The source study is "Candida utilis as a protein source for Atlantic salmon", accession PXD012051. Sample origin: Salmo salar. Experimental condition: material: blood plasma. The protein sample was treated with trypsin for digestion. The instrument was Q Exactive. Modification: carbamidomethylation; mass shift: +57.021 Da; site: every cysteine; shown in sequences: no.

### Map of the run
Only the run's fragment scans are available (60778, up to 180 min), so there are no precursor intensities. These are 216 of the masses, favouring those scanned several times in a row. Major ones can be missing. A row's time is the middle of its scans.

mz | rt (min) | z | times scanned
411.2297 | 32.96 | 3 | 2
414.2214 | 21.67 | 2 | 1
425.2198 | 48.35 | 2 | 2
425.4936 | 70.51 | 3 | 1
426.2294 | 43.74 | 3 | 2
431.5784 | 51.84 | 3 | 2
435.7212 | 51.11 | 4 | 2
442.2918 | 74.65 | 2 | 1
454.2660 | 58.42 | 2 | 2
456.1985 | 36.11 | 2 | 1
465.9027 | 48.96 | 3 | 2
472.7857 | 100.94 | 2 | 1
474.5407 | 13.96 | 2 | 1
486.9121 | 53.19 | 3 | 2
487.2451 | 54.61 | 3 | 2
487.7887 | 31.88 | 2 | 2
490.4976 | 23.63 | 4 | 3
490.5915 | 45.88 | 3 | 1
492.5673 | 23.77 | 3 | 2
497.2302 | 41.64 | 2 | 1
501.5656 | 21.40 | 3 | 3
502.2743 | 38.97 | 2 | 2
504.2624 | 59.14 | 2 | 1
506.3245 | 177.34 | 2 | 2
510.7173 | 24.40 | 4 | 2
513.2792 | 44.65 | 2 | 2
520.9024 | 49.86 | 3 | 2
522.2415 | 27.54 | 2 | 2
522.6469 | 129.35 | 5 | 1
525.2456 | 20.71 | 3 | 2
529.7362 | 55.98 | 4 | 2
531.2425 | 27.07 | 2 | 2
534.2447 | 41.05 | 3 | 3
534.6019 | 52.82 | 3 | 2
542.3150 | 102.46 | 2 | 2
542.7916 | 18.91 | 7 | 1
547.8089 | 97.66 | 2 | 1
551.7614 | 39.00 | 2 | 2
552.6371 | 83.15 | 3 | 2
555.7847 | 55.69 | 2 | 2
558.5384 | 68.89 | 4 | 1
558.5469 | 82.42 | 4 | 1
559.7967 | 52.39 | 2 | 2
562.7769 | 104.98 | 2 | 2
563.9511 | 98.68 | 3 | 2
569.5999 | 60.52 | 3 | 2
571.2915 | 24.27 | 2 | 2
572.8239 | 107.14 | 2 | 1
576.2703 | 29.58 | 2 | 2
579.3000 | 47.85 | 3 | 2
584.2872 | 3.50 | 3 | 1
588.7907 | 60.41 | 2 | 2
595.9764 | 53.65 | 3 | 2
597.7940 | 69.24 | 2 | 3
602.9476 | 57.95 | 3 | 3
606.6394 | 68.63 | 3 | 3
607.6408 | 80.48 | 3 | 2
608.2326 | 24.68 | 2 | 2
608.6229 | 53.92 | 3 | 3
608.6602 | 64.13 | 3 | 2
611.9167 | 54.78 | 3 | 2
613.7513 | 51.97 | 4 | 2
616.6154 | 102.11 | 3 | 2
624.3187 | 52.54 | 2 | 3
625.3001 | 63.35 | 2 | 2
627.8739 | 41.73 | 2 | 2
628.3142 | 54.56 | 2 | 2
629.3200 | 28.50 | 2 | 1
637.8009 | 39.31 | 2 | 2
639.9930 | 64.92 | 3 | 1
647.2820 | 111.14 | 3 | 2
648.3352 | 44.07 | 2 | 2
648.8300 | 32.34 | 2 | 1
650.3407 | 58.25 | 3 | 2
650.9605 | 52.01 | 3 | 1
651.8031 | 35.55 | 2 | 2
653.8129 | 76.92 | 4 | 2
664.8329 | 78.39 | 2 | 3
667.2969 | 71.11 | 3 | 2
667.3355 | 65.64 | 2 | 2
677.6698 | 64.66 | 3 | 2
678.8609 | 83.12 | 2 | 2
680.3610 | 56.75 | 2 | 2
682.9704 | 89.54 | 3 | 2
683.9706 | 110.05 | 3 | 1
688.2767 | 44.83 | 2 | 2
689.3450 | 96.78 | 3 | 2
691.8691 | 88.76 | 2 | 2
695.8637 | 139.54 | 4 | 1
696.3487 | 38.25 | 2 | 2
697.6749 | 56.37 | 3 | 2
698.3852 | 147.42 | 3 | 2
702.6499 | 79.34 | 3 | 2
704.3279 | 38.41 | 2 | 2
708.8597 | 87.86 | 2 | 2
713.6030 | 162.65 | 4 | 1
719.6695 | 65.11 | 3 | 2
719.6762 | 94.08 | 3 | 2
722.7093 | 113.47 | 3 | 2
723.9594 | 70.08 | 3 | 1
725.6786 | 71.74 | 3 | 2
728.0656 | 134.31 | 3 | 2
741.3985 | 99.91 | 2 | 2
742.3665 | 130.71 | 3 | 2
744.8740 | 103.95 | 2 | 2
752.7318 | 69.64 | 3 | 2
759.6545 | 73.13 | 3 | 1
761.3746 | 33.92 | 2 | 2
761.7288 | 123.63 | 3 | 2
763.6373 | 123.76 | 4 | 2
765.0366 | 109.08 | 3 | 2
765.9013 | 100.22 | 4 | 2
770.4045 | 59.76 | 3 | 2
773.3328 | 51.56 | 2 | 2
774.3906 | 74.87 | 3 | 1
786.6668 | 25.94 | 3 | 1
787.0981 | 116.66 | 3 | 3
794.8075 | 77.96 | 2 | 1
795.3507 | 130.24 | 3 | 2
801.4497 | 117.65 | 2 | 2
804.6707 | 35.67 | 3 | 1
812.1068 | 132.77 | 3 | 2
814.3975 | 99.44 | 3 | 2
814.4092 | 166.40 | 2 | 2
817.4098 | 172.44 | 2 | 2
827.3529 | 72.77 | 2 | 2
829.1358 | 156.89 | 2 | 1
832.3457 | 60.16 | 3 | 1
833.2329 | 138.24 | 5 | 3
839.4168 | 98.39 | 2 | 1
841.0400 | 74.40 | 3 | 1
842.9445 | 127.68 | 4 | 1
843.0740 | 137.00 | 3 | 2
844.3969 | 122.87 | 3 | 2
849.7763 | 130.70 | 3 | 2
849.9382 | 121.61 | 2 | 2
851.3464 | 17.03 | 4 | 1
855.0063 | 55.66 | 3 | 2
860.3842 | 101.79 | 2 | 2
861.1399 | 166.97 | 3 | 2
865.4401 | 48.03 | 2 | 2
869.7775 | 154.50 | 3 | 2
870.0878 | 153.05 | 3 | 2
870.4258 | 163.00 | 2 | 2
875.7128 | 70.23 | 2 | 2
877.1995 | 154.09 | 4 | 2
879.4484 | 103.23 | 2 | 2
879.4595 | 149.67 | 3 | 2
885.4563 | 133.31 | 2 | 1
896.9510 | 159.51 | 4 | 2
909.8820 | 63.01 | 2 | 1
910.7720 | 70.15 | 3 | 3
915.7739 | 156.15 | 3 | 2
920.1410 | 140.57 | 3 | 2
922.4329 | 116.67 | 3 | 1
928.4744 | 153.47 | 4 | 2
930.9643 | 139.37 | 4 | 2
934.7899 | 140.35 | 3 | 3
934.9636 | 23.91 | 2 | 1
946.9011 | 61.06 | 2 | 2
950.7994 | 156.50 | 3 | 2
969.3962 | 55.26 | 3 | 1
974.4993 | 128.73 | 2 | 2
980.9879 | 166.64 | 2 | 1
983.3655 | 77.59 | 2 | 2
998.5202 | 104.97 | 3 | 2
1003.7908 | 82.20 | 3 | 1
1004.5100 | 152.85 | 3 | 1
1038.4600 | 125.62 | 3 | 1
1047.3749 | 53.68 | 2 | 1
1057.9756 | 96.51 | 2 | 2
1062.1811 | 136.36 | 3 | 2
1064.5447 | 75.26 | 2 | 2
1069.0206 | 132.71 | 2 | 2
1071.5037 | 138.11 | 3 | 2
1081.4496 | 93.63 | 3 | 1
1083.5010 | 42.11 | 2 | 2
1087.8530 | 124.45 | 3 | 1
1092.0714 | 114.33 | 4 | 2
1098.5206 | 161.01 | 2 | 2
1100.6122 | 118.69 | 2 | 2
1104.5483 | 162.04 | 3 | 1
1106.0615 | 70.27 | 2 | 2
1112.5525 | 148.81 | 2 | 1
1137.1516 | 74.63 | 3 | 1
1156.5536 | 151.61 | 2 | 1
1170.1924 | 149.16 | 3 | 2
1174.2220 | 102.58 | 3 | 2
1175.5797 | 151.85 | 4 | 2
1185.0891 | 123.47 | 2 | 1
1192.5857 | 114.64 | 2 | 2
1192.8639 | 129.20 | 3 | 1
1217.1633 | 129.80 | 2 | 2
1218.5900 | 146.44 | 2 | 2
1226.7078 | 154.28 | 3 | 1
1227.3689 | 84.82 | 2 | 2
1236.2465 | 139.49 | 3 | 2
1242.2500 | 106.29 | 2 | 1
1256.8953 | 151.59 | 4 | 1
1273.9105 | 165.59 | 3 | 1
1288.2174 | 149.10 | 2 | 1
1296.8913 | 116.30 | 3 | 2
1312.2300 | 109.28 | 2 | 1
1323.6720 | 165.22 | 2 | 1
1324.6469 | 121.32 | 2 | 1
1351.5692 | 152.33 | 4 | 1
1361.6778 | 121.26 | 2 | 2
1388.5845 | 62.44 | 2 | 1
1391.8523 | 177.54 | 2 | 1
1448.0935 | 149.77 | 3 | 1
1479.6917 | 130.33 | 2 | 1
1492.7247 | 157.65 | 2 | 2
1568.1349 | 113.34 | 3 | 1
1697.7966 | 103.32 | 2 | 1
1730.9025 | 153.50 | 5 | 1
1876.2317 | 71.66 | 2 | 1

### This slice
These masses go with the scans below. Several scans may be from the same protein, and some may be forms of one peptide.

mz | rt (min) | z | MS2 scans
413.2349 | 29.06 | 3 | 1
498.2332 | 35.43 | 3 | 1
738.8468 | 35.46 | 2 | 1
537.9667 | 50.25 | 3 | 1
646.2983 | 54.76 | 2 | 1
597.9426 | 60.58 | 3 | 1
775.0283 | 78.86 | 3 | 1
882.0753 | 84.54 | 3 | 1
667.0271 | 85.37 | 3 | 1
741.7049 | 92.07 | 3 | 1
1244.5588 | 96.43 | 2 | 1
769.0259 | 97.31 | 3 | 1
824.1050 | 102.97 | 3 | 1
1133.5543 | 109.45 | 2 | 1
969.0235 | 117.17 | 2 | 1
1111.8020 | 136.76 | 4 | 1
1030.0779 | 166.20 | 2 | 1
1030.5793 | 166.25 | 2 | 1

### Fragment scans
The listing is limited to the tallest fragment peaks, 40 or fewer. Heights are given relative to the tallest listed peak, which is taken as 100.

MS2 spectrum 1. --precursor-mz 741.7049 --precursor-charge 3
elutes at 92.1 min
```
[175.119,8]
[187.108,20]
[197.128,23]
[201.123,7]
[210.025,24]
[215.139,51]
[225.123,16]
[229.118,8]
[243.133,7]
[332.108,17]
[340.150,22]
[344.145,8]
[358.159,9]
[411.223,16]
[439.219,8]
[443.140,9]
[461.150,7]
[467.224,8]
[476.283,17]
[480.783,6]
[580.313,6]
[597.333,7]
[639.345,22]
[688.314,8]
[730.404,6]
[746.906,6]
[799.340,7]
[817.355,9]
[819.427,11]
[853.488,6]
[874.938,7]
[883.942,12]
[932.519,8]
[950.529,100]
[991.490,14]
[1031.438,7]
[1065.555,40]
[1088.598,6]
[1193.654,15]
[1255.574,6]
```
Interpretation: EIDVESEDLKDPLTYSITR
How sure: 99%
Annotation: 175.119: y(1), 201.123: int SI, 215.139: a(2), 225.123: b(2)-H2O, 229.118: int ID, 243.133: b(2), 332.108: int SED, 340.150: b(3)-H2O, 344.145: int DVE, 358.159: b(3), 439.219: b(4)-H2O, 461.150: int ESED, 476.283: y(4), 597.333: y(10)²⁺, 639.345: y(5), 819.427: y(14)²⁺, 853.488: y(7), 874.938: y(15)-H2O²⁺, 883.942: y(15)²⁺, 932.519: y(8)-H2O, 950.529: y(8), 1065.555: y(9), 1193.654: y(10), 1255.574: b(11)-H2O

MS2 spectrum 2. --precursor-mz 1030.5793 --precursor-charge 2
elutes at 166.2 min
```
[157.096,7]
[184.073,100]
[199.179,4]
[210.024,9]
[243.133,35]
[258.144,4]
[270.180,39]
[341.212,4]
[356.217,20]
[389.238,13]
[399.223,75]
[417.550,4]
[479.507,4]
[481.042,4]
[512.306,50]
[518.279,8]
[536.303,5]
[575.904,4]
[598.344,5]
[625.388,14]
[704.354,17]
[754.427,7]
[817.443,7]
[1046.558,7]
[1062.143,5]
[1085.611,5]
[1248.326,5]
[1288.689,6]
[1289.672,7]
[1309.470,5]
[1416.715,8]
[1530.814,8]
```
Interpretation: GVLELIDSIPLPESRPAPR with an M+1 precursor
How sure: 70%
Annotation: 157.096: b(2), 270.180: b(3), 356.217: int LEL, 399.223: b(4), 512.306: b(5), 625.388: b(6), 1530.814: y(14)-NH3

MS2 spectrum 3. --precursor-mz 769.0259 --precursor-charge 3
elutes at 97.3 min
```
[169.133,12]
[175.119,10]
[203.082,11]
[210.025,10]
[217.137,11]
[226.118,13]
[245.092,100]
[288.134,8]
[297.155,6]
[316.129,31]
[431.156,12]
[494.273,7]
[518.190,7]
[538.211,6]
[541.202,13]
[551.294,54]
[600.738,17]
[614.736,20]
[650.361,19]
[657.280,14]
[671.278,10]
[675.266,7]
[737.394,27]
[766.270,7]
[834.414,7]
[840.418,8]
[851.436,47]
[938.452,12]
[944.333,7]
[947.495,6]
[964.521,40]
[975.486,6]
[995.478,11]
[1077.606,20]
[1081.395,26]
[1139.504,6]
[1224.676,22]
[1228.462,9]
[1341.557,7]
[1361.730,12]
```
Interpretation: FN[Ammonia-loss]ADSDSSHHFILNSVGFATR
How sure: 75%
Annotation: 175.119: y(1), 245.092: b(2), 288.134: a(3), 316.129: b(3), 431.156: b(4), 494.273: y(4), 518.190: b(5), 541.202: b(10)²⁺, 551.294: y(5), 614.736: b(11)²⁺, 650.361: y(6), 671.278: b(12)²⁺, 737.394: y(7), 834.414: y(8)-NH3, 851.436: y(8), 944.333: b(9), 947.495: y(9)-NH3, 964.521: y(9), 995.478: y(18)²⁺, 1077.606: y(10), 1081.395: b(10), 1224.676: y(11), 1228.462: b(11), 1341.557: b(12), 1361.730: y(12)

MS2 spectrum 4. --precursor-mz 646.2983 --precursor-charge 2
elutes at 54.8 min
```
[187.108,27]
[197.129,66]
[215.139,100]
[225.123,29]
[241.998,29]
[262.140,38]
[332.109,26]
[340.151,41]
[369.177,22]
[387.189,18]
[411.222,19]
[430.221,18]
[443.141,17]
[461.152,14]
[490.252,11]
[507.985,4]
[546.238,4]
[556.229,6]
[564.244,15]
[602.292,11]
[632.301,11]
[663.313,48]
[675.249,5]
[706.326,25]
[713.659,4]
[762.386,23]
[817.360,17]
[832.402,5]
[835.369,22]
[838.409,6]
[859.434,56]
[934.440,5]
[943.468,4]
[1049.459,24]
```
Interpretation: EIDVESEDLKD
How sure: 99%
Annotation: 215.139: a(2), 225.123: b(2)-H2O, 262.140: y(2), 332.109: int SED, 340.151: b(3)-H2O, 461.152: int ESED, 490.252: y(4), 706.326: y(6), 817.360: y(7)-H2O, 835.369: y(7), 934.440: y(8), 1049.459: y(9)

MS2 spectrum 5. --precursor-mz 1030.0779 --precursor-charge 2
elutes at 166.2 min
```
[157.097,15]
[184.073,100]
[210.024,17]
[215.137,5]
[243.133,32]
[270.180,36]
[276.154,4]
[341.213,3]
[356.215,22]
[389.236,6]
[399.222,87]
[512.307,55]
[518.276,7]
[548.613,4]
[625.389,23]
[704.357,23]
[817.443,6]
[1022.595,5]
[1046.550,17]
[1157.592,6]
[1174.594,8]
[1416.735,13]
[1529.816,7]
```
Interpretation: GVLELIDSIPLPESRPAPR
How sure: 80%
Annotation: 157.097: b(2), 215.137: int LE-CO, 243.133: int LE, 270.180: b(3), 356.215: int LEL, 399.222: b(4), 512.307: b(5), 625.389: b(6)

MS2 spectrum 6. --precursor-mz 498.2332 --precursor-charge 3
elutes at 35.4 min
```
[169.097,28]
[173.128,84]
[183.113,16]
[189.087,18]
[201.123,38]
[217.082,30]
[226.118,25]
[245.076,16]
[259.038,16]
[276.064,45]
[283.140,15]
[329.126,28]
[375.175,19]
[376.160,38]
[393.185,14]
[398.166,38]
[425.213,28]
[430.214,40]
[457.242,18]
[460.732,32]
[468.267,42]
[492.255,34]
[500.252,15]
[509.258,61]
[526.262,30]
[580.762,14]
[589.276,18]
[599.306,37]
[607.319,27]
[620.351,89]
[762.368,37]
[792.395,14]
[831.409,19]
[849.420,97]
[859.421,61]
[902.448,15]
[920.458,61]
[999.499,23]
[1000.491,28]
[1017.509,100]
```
Interpretation: VTDCPAGGDKVW[Dioxidation]R
How sure: 90%
Annotation: 169.097: int PA, 173.128: a(2), 183.113: b(2)-H2O, 189.087: int TD-CO, 201.123: b(2), 217.082: int TD, 226.118: int PAG, 276.064: int DC, 283.140: int PAGG, 329.126: int CPA, 375.175: y(2)-H2O, 376.160: y(2)-NH3, 393.185: y(2), 398.166: int PAGGD, 425.213: y(7)²⁺, 460.732: y(8)²⁺, 492.255: y(3), 500.252: y(9)-H2O²⁺, 509.258: y(9)²⁺, 526.262: int PAGGDK, 580.762: y(10)-NH3²⁺, 589.276: y(10)²⁺, 620.351: y(4), 792.395: y(6), 831.409: y(7)-H2O, 849.420: y(7), 902.448: y(8)-H2O, 920.458: y(8), 999.499: y(9)-H2O, 1000.491: y(9)-NH3, 1017.509: y(9)

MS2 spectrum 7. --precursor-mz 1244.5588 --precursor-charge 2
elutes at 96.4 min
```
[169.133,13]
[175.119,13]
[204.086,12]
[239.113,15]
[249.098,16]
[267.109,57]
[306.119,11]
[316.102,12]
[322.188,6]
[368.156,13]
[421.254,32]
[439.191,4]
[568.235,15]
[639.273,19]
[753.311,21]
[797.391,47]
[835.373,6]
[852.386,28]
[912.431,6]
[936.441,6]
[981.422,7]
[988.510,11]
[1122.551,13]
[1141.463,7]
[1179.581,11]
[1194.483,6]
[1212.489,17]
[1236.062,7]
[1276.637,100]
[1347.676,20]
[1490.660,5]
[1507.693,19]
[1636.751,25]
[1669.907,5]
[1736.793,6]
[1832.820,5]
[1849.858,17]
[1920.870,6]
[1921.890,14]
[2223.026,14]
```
Interpretation: HETAEANVECAPGPLDNFDVFR
How sure: 99%
Annotation: 175.119: y(1), 239.113: a(2), 249.098: b(2)-H2O, 267.109: b(2), 322.188: y(2), 368.156: b(3), 421.254: y(3), 439.191: b(4), 568.235: b(5), 639.273: b(6), 753.311: b(7), 797.391: y(6), 835.373: b(8)-NH3, 852.386: b(8), 912.431: y(7), 981.422: b(9), 1122.551: y(9), 1141.463: b(10), 1179.581: y(10), 1194.483: b(11)-H2O, 1212.489: b(11), 1236.062: parent-NH3²⁺, 1276.637: y(11), 1347.676: y(12), 1490.660: y(13)-NH3, 1507.693: y(13), 1636.751: y(14), 1832.820: y(16)-NH3, 1849.858: y(16), 1920.870: y(17)

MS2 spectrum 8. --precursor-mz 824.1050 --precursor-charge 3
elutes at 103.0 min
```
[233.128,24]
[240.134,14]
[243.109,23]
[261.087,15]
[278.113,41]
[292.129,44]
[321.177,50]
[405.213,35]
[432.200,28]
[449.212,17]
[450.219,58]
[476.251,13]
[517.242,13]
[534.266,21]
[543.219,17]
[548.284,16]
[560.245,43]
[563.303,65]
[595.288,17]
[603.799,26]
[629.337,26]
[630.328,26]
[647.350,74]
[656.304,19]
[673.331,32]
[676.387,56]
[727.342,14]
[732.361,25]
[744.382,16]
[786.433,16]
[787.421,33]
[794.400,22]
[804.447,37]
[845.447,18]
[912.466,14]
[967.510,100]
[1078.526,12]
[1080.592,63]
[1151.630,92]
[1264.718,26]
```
Interpretation: YNQKLPYGNQLALYQILESSK
How sure: 99%
Annotation: 243.109: int NQ, 261.087: b(2)-NH3, 278.113: b(2), 292.129: int YQ, 321.177: y(3), 405.213: int LYQ, 450.219: y(4), 476.251: int ALYQ, 517.242: b(4)-NH3, 534.266: b(4), 560.245: int PYGNQ, 563.303: y(5), 595.288: b(10)-NH3²⁺, 603.799: b(10)²⁺, 629.337: b(5)-H2O, 630.328: b(5)-NH3, 647.350: b(5), 673.331: int PYGNQL, 676.387: y(6), 786.433: y(7)-H2O, 787.421: y(7)-NH3, 804.447: y(7), 967.510: y(8), 1078.526: b(9), 1080.592: y(9), 1151.630: y(10), 1264.718: y(11)

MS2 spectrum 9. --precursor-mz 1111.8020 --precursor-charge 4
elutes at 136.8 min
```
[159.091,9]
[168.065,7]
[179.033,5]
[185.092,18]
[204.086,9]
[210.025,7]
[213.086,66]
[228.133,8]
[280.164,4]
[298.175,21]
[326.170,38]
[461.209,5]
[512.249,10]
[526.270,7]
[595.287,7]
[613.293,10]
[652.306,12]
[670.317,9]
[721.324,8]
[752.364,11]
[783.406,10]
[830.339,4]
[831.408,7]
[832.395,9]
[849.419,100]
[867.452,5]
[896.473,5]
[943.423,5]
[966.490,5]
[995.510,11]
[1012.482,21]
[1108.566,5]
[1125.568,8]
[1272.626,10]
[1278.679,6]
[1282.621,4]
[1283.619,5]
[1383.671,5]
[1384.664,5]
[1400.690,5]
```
Interpretation: unknown

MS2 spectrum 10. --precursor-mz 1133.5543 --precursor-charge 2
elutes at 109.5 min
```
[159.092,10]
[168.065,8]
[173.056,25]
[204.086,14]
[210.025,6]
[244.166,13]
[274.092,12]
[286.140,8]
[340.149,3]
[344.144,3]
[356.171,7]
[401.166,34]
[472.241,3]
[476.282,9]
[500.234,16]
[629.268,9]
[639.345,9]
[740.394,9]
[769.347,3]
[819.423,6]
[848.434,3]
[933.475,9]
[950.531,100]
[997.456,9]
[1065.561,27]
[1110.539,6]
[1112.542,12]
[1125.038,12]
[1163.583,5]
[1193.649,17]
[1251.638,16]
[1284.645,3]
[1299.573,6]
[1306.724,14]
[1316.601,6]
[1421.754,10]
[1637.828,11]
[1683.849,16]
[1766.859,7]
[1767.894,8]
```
Relative to scan 1, the neutral mass is about 43.00 Da heavier. The peaks in common include that scan's y(4), y(5), y(8), y(9), y(10) and y(14)²⁺. Shifted by that mass: scan 1's b(2) to 286.140, b(3) to 401.166.
Interpretation: [Carbamyl]-EIDVESEDLKDPLTYSITR
How sure: 90%
Annotation: 173.056: b(1), 286.140: b(2), 344.144: int DVE, 401.166: b(3), 472.241: a(4), 476.282: y(4), 500.234: b(4), 629.268: b(5), 639.345: y(5), 740.394: y(6), 819.423: y(14)²⁺, 933.475: y(16)²⁺, 950.531: y(8), 1065.561: y(9), 1125.038: parent-NH3²⁺, 1193.649: y(10), 1299.573: b(11)-NH3, 1306.724: y(11), 1316.601: b(11), 1421.754: y(12), 1637.828: y(14), 1766.859: y(15)

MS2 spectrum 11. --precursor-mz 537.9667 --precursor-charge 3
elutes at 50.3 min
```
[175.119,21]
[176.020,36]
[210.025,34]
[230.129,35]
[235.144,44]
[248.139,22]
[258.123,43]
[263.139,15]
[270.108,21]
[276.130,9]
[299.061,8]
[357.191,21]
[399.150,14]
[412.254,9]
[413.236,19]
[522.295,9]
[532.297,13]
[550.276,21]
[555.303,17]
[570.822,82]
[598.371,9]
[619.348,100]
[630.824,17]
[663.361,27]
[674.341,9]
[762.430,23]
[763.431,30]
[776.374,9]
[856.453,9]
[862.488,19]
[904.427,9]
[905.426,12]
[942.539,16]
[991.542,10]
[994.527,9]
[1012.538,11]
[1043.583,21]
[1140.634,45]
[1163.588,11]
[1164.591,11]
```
Interpretation: QFVPPTTLRPAQEK
How sure: 90%
Annotation: 248.139: a(2), 258.123: b(2)-H2O, 357.191: b(3)-H2O, 413.236: y(11)³⁺, 522.295: y(9)²⁺, 570.822: y(10)²⁺, 619.348: y(11)²⁺, 942.539: y(8), 1043.583: y(9), 1140.634: y(10)

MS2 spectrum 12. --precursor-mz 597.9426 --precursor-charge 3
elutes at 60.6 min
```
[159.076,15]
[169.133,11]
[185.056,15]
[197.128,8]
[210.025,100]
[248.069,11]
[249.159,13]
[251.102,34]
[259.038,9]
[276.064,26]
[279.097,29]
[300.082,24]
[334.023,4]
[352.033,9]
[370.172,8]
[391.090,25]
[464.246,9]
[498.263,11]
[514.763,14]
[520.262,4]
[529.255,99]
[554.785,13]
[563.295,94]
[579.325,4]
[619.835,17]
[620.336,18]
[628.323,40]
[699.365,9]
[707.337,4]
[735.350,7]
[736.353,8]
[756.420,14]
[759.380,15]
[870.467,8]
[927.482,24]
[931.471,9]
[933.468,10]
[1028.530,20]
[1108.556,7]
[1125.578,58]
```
Interpretation: DCDYLPTGNKVPRPC
How sure: 99%
Annotation: 159.076: int TG, 169.133: int VP-CO, 197.128: int VP, 248.069: a(2), 251.102: int DY-CO, 276.064: b(2), 279.097: int DY, 370.172: int PTGN, 391.090: b(3), 464.246: y(8)²⁺, 498.263: int PTGNK, 514.763: y(9)²⁺, 529.255: y(4), 554.785: y(10)-NH3²⁺, 563.295: y(10)²⁺, 619.835: y(11)²⁺, 620.336: y(11)²⁺ 13C, 628.323: y(5), 756.420: y(6), 870.467: y(7), 927.482: y(8), 1028.530: y(9), 1108.556: y(10)-NH3, 1125.578: y(10)

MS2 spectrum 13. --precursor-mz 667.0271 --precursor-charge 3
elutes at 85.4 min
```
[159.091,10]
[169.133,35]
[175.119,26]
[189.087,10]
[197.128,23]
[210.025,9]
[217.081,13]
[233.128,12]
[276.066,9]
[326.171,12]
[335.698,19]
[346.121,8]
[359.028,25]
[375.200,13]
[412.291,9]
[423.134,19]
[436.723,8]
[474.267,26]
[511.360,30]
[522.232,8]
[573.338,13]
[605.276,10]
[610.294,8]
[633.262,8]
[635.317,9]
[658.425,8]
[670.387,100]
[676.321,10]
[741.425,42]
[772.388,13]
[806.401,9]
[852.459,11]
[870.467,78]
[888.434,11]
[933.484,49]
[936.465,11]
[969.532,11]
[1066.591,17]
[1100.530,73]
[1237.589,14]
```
Interpretation: KVLAVFCDPVEAPVVAER
How sure: 99%
Annotation: 169.133: int PV-CO, 175.119: y(1), 197.128: int PV, 276.066: int CD, 326.171: int PVE, 335.698: y(6)²⁺, 375.200: y(3), 412.291: b(4), 423.134: int FCD, 474.267: y(4), 511.360: b(5), 573.338: y(5), 658.425: b(6), 670.387: y(6), 741.425: y(7), 852.459: y(8)-H2O, 870.467: y(8), 933.484: b(8), 969.532: y(9), 1066.591: y(10)

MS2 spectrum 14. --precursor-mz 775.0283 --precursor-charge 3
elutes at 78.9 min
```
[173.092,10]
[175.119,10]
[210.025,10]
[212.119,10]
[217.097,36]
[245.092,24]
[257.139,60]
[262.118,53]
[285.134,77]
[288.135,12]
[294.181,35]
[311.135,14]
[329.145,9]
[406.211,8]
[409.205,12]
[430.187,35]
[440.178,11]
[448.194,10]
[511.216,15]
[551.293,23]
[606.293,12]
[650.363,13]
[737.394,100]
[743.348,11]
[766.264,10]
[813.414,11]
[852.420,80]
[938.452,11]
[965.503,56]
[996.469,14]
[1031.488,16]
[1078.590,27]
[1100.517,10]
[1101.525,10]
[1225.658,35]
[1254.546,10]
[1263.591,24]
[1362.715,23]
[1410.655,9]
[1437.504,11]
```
Interpretation: FNADSDSSHHFILN[Deamidated]SVGFATR
How sure: 99%
Annotation: 173.092: int AT, 175.119: y(1), 245.092: b(2)-NH3, 257.139: int HF-CO, 262.118: b(2), 285.134: int HF, 551.293: y(5), 650.363: y(6), 737.394: y(7), 852.420: y(8), 938.452: y(17)²⁺, 965.503: y(9), 1031.488: y(19)²⁺, 1078.590: y(10), 1225.658: y(11), 1362.715: y(12)

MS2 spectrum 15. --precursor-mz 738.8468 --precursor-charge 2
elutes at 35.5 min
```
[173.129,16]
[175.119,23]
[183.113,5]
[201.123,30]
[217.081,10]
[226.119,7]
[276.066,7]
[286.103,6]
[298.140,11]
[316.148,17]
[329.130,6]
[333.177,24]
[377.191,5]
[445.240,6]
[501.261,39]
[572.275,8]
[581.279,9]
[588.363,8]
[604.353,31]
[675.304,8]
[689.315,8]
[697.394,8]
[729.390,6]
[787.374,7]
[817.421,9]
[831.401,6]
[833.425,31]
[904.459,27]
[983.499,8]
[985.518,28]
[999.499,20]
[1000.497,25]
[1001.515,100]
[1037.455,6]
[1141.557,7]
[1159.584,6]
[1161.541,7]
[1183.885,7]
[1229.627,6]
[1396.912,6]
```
Against scan 6, the neutral mass is about 16.00 Da lighter. Recurring here: scan 6's b(2). Moved by the same mass: that scan's y(2) to 377.191, y(4) to 604.353, y(7) to 833.425, y(8) to 904.459, y(9) to 1001.515.
Interpretation: VTDCPAGGDKVW[Oxidation]R
How sure: 90%
Annotation: 173.129: a(2), 175.119: y(1), 183.113: b(2)-H2O, 201.123: b(2), 217.081: int TD, 226.119: int PAG, 276.066: int DC, 298.140: b(3)-H2O, 316.148: b(3), 329.130: int CPA, 377.191: y(2), 501.261: y(9)²⁺, 572.275: y(10)-H2O²⁺, 581.279: y(10)²⁺, 604.353: y(4), 689.315: y(12)²⁺, 833.425: y(7), 904.459: y(8), 983.499: y(9)-H2O, 1001.515: y(9), 1161.541: y(10)

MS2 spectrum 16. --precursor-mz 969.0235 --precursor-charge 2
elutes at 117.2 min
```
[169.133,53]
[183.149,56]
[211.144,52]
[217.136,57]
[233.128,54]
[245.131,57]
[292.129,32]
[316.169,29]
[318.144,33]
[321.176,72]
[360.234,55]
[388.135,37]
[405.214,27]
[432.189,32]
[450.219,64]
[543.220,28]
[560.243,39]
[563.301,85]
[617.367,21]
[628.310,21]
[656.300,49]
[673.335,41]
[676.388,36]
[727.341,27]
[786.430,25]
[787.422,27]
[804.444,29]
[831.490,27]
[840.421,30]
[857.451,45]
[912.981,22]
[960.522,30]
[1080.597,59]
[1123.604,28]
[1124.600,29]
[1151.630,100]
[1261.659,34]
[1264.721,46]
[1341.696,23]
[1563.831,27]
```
Relative to scan 8, this peptide measures about 533.26 Da lighter. Recurring here: scan 8's y(3), y(4), y(5), y(6), y(7), y(9), y(10) and y(11).
Interpretation: LPYGNQLALYQILESSK
How sure: 99%
Annotation: 183.149: a(2), 211.144: b(2), 292.129: int YQ, 318.144: int PYG, 321.176: y(3), 405.214: int LYQ, 432.189: int PYGN, 450.219: y(4), 560.243: int PYGNQ, 563.301: y(5), 656.300: b(6)-NH3, 673.335: b(6), 676.388: y(6), 787.422: y(7)-NH3, 804.444: y(7), 840.421: b(8)-NH3, 857.451: b(8), 960.522: parent-NH3²⁺, 1080.597: y(9), 1151.630: y(10), 1261.659: b(11), 1264.721: y(11), 1563.831: y(14)

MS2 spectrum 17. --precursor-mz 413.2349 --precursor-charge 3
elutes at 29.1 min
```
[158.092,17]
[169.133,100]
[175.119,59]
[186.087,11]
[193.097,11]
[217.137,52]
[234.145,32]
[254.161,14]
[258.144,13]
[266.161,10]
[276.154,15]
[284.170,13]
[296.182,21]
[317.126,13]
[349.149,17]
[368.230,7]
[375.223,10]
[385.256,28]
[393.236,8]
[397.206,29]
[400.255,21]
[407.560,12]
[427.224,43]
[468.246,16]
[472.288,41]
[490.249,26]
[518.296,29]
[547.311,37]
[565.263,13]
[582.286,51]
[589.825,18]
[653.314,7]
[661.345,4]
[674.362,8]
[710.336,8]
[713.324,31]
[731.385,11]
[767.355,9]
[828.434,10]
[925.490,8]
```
Interpretation: RRPPGW[Oxidation]SPLR
How sure: 90%
Annotation: 158.092: y(1)-NH3, 175.119: y(1), 254.161: b(4)²⁺, 296.182: b(2)-NH3, 368.230: y(3)-NH3, 385.256: y(3), 393.236: b(3)-NH3, 407.560: parent-NH3³⁺, 427.224: b(7)²⁺, 472.288: y(4), 547.311: b(5)-NH3, 674.362: y(5), 731.385: y(6), 828.434: y(7), 925.490: y(8)

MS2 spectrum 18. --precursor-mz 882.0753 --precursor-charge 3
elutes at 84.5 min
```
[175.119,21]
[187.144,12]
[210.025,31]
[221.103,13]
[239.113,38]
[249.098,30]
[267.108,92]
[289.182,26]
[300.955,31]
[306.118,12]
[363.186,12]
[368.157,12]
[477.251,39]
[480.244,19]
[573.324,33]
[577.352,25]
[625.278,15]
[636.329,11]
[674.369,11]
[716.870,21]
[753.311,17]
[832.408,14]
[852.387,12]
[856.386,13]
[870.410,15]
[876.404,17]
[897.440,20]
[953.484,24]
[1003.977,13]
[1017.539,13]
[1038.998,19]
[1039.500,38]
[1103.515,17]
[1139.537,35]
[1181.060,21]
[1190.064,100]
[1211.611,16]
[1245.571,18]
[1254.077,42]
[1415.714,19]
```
Compared with scan 7, the neutral mass is about 156.10 Da heavier. Shared peaks include scan 7's b(2), b(3), b(7), b(8) and y(1). Moved by the same mass: scan 7's y(3) to 577.352 (y(4) here), y(6) to 953.484 (y(7) here).
Interpretation: HETAEANVECAPGPLDNFDVFRR
How sure: 99%
Annotation: 175.119: y(1), 239.113: a(2), 249.098: b(2)-H2O, 267.108: b(2), 289.182: y(4)²⁺, 368.157: b(3), 477.251: y(7)²⁺, 480.244: int PGPLD, 577.352: y(4), 674.369: y(5)-H2O, 716.870: y(12)²⁺, 753.311: b(7), 832.408: y(14)²⁺, 852.387: b(8), 876.404: parent-NH3³⁺, 953.484: y(7), 1038.998: y(18)²⁺, 1039.500: y(18)²⁺ 13C, 1103.515: y(19)²⁺, 1181.060: y(21)-NH3²⁺, 1245.571: y(22)-NH3²⁺, 1254.077: y(22)²⁺, 1415.714: y(12)-NH3

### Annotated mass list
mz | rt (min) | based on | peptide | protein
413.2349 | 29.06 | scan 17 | RRPPGW[Oxidation]SPLR | LOC106584303
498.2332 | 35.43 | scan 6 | VTDCPAGGDKVW[Dioxidation]R | LOC106584303
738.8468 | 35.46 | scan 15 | VTDCPAGGDKVW[Oxidation]R | LOC106584303
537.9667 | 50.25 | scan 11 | QFVPPTTLRPAQEK | LOC106584303
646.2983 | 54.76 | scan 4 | EIDVESEDLKD | LOC106584303
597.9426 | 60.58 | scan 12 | DCDYLPTGNKVPRPC | LOC106584303
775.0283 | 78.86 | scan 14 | FNADSDSSHHFILN[Deamidated]SVGFATR | LOC106584303
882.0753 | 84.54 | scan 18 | HETAEANVECAPGPLDNFDVFRR | LOC106584303
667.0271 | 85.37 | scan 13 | KVLAVFCDPVEAPVVAER | LOC106584303
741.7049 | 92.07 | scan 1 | EIDVESEDLKDPLTYSITR | LOC106584303
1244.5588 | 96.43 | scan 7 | HETAEANVECAPGPLDNFDVFR | LOC106584303
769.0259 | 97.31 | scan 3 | FN[Ammonia-loss]ADSDSSHHFILNSVGFATR (uncertain) | LOC106584303, if the peptide is right
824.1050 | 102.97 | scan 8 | YNQKLPYGNQLALYQILESSK | LOC106584303
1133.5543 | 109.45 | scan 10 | [Carbamyl]-EIDVESEDLKDPLTYSITR | LOC106584303
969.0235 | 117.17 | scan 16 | LPYGNQLALYQILESSK | LOC106584303
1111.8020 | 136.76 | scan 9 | unassigned | -
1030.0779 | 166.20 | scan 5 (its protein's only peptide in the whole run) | GVLELIDSIPLPESRPAPR (uncertain) | Vacuolar protein sorting-associated protein 13A isoform X1 (A0ABM3DJF3), if the peptide is right (rests on one peptide)
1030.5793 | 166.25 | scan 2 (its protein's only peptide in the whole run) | GVLELIDSIPLPESRPAPR with an M+1 precursor (uncertain) | Vacuolar protein sorting-associated protein 13A isoform X1 (A0ABM3DJF3), if the peptide is right (rests on one peptide)

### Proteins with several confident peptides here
- Scans 1, 4, 6, 7, 8, 10, 11, 12, 13, 14, 15, 16, 17 and 18: 12 peptides of Kininogen (LOC106584303, A0A1S3PBB7). These scans cover residues 51-71, 88-115, 127-144, 153-192, 245-276 and 341-354 of its 375 residues. Scan 3 may belong here too.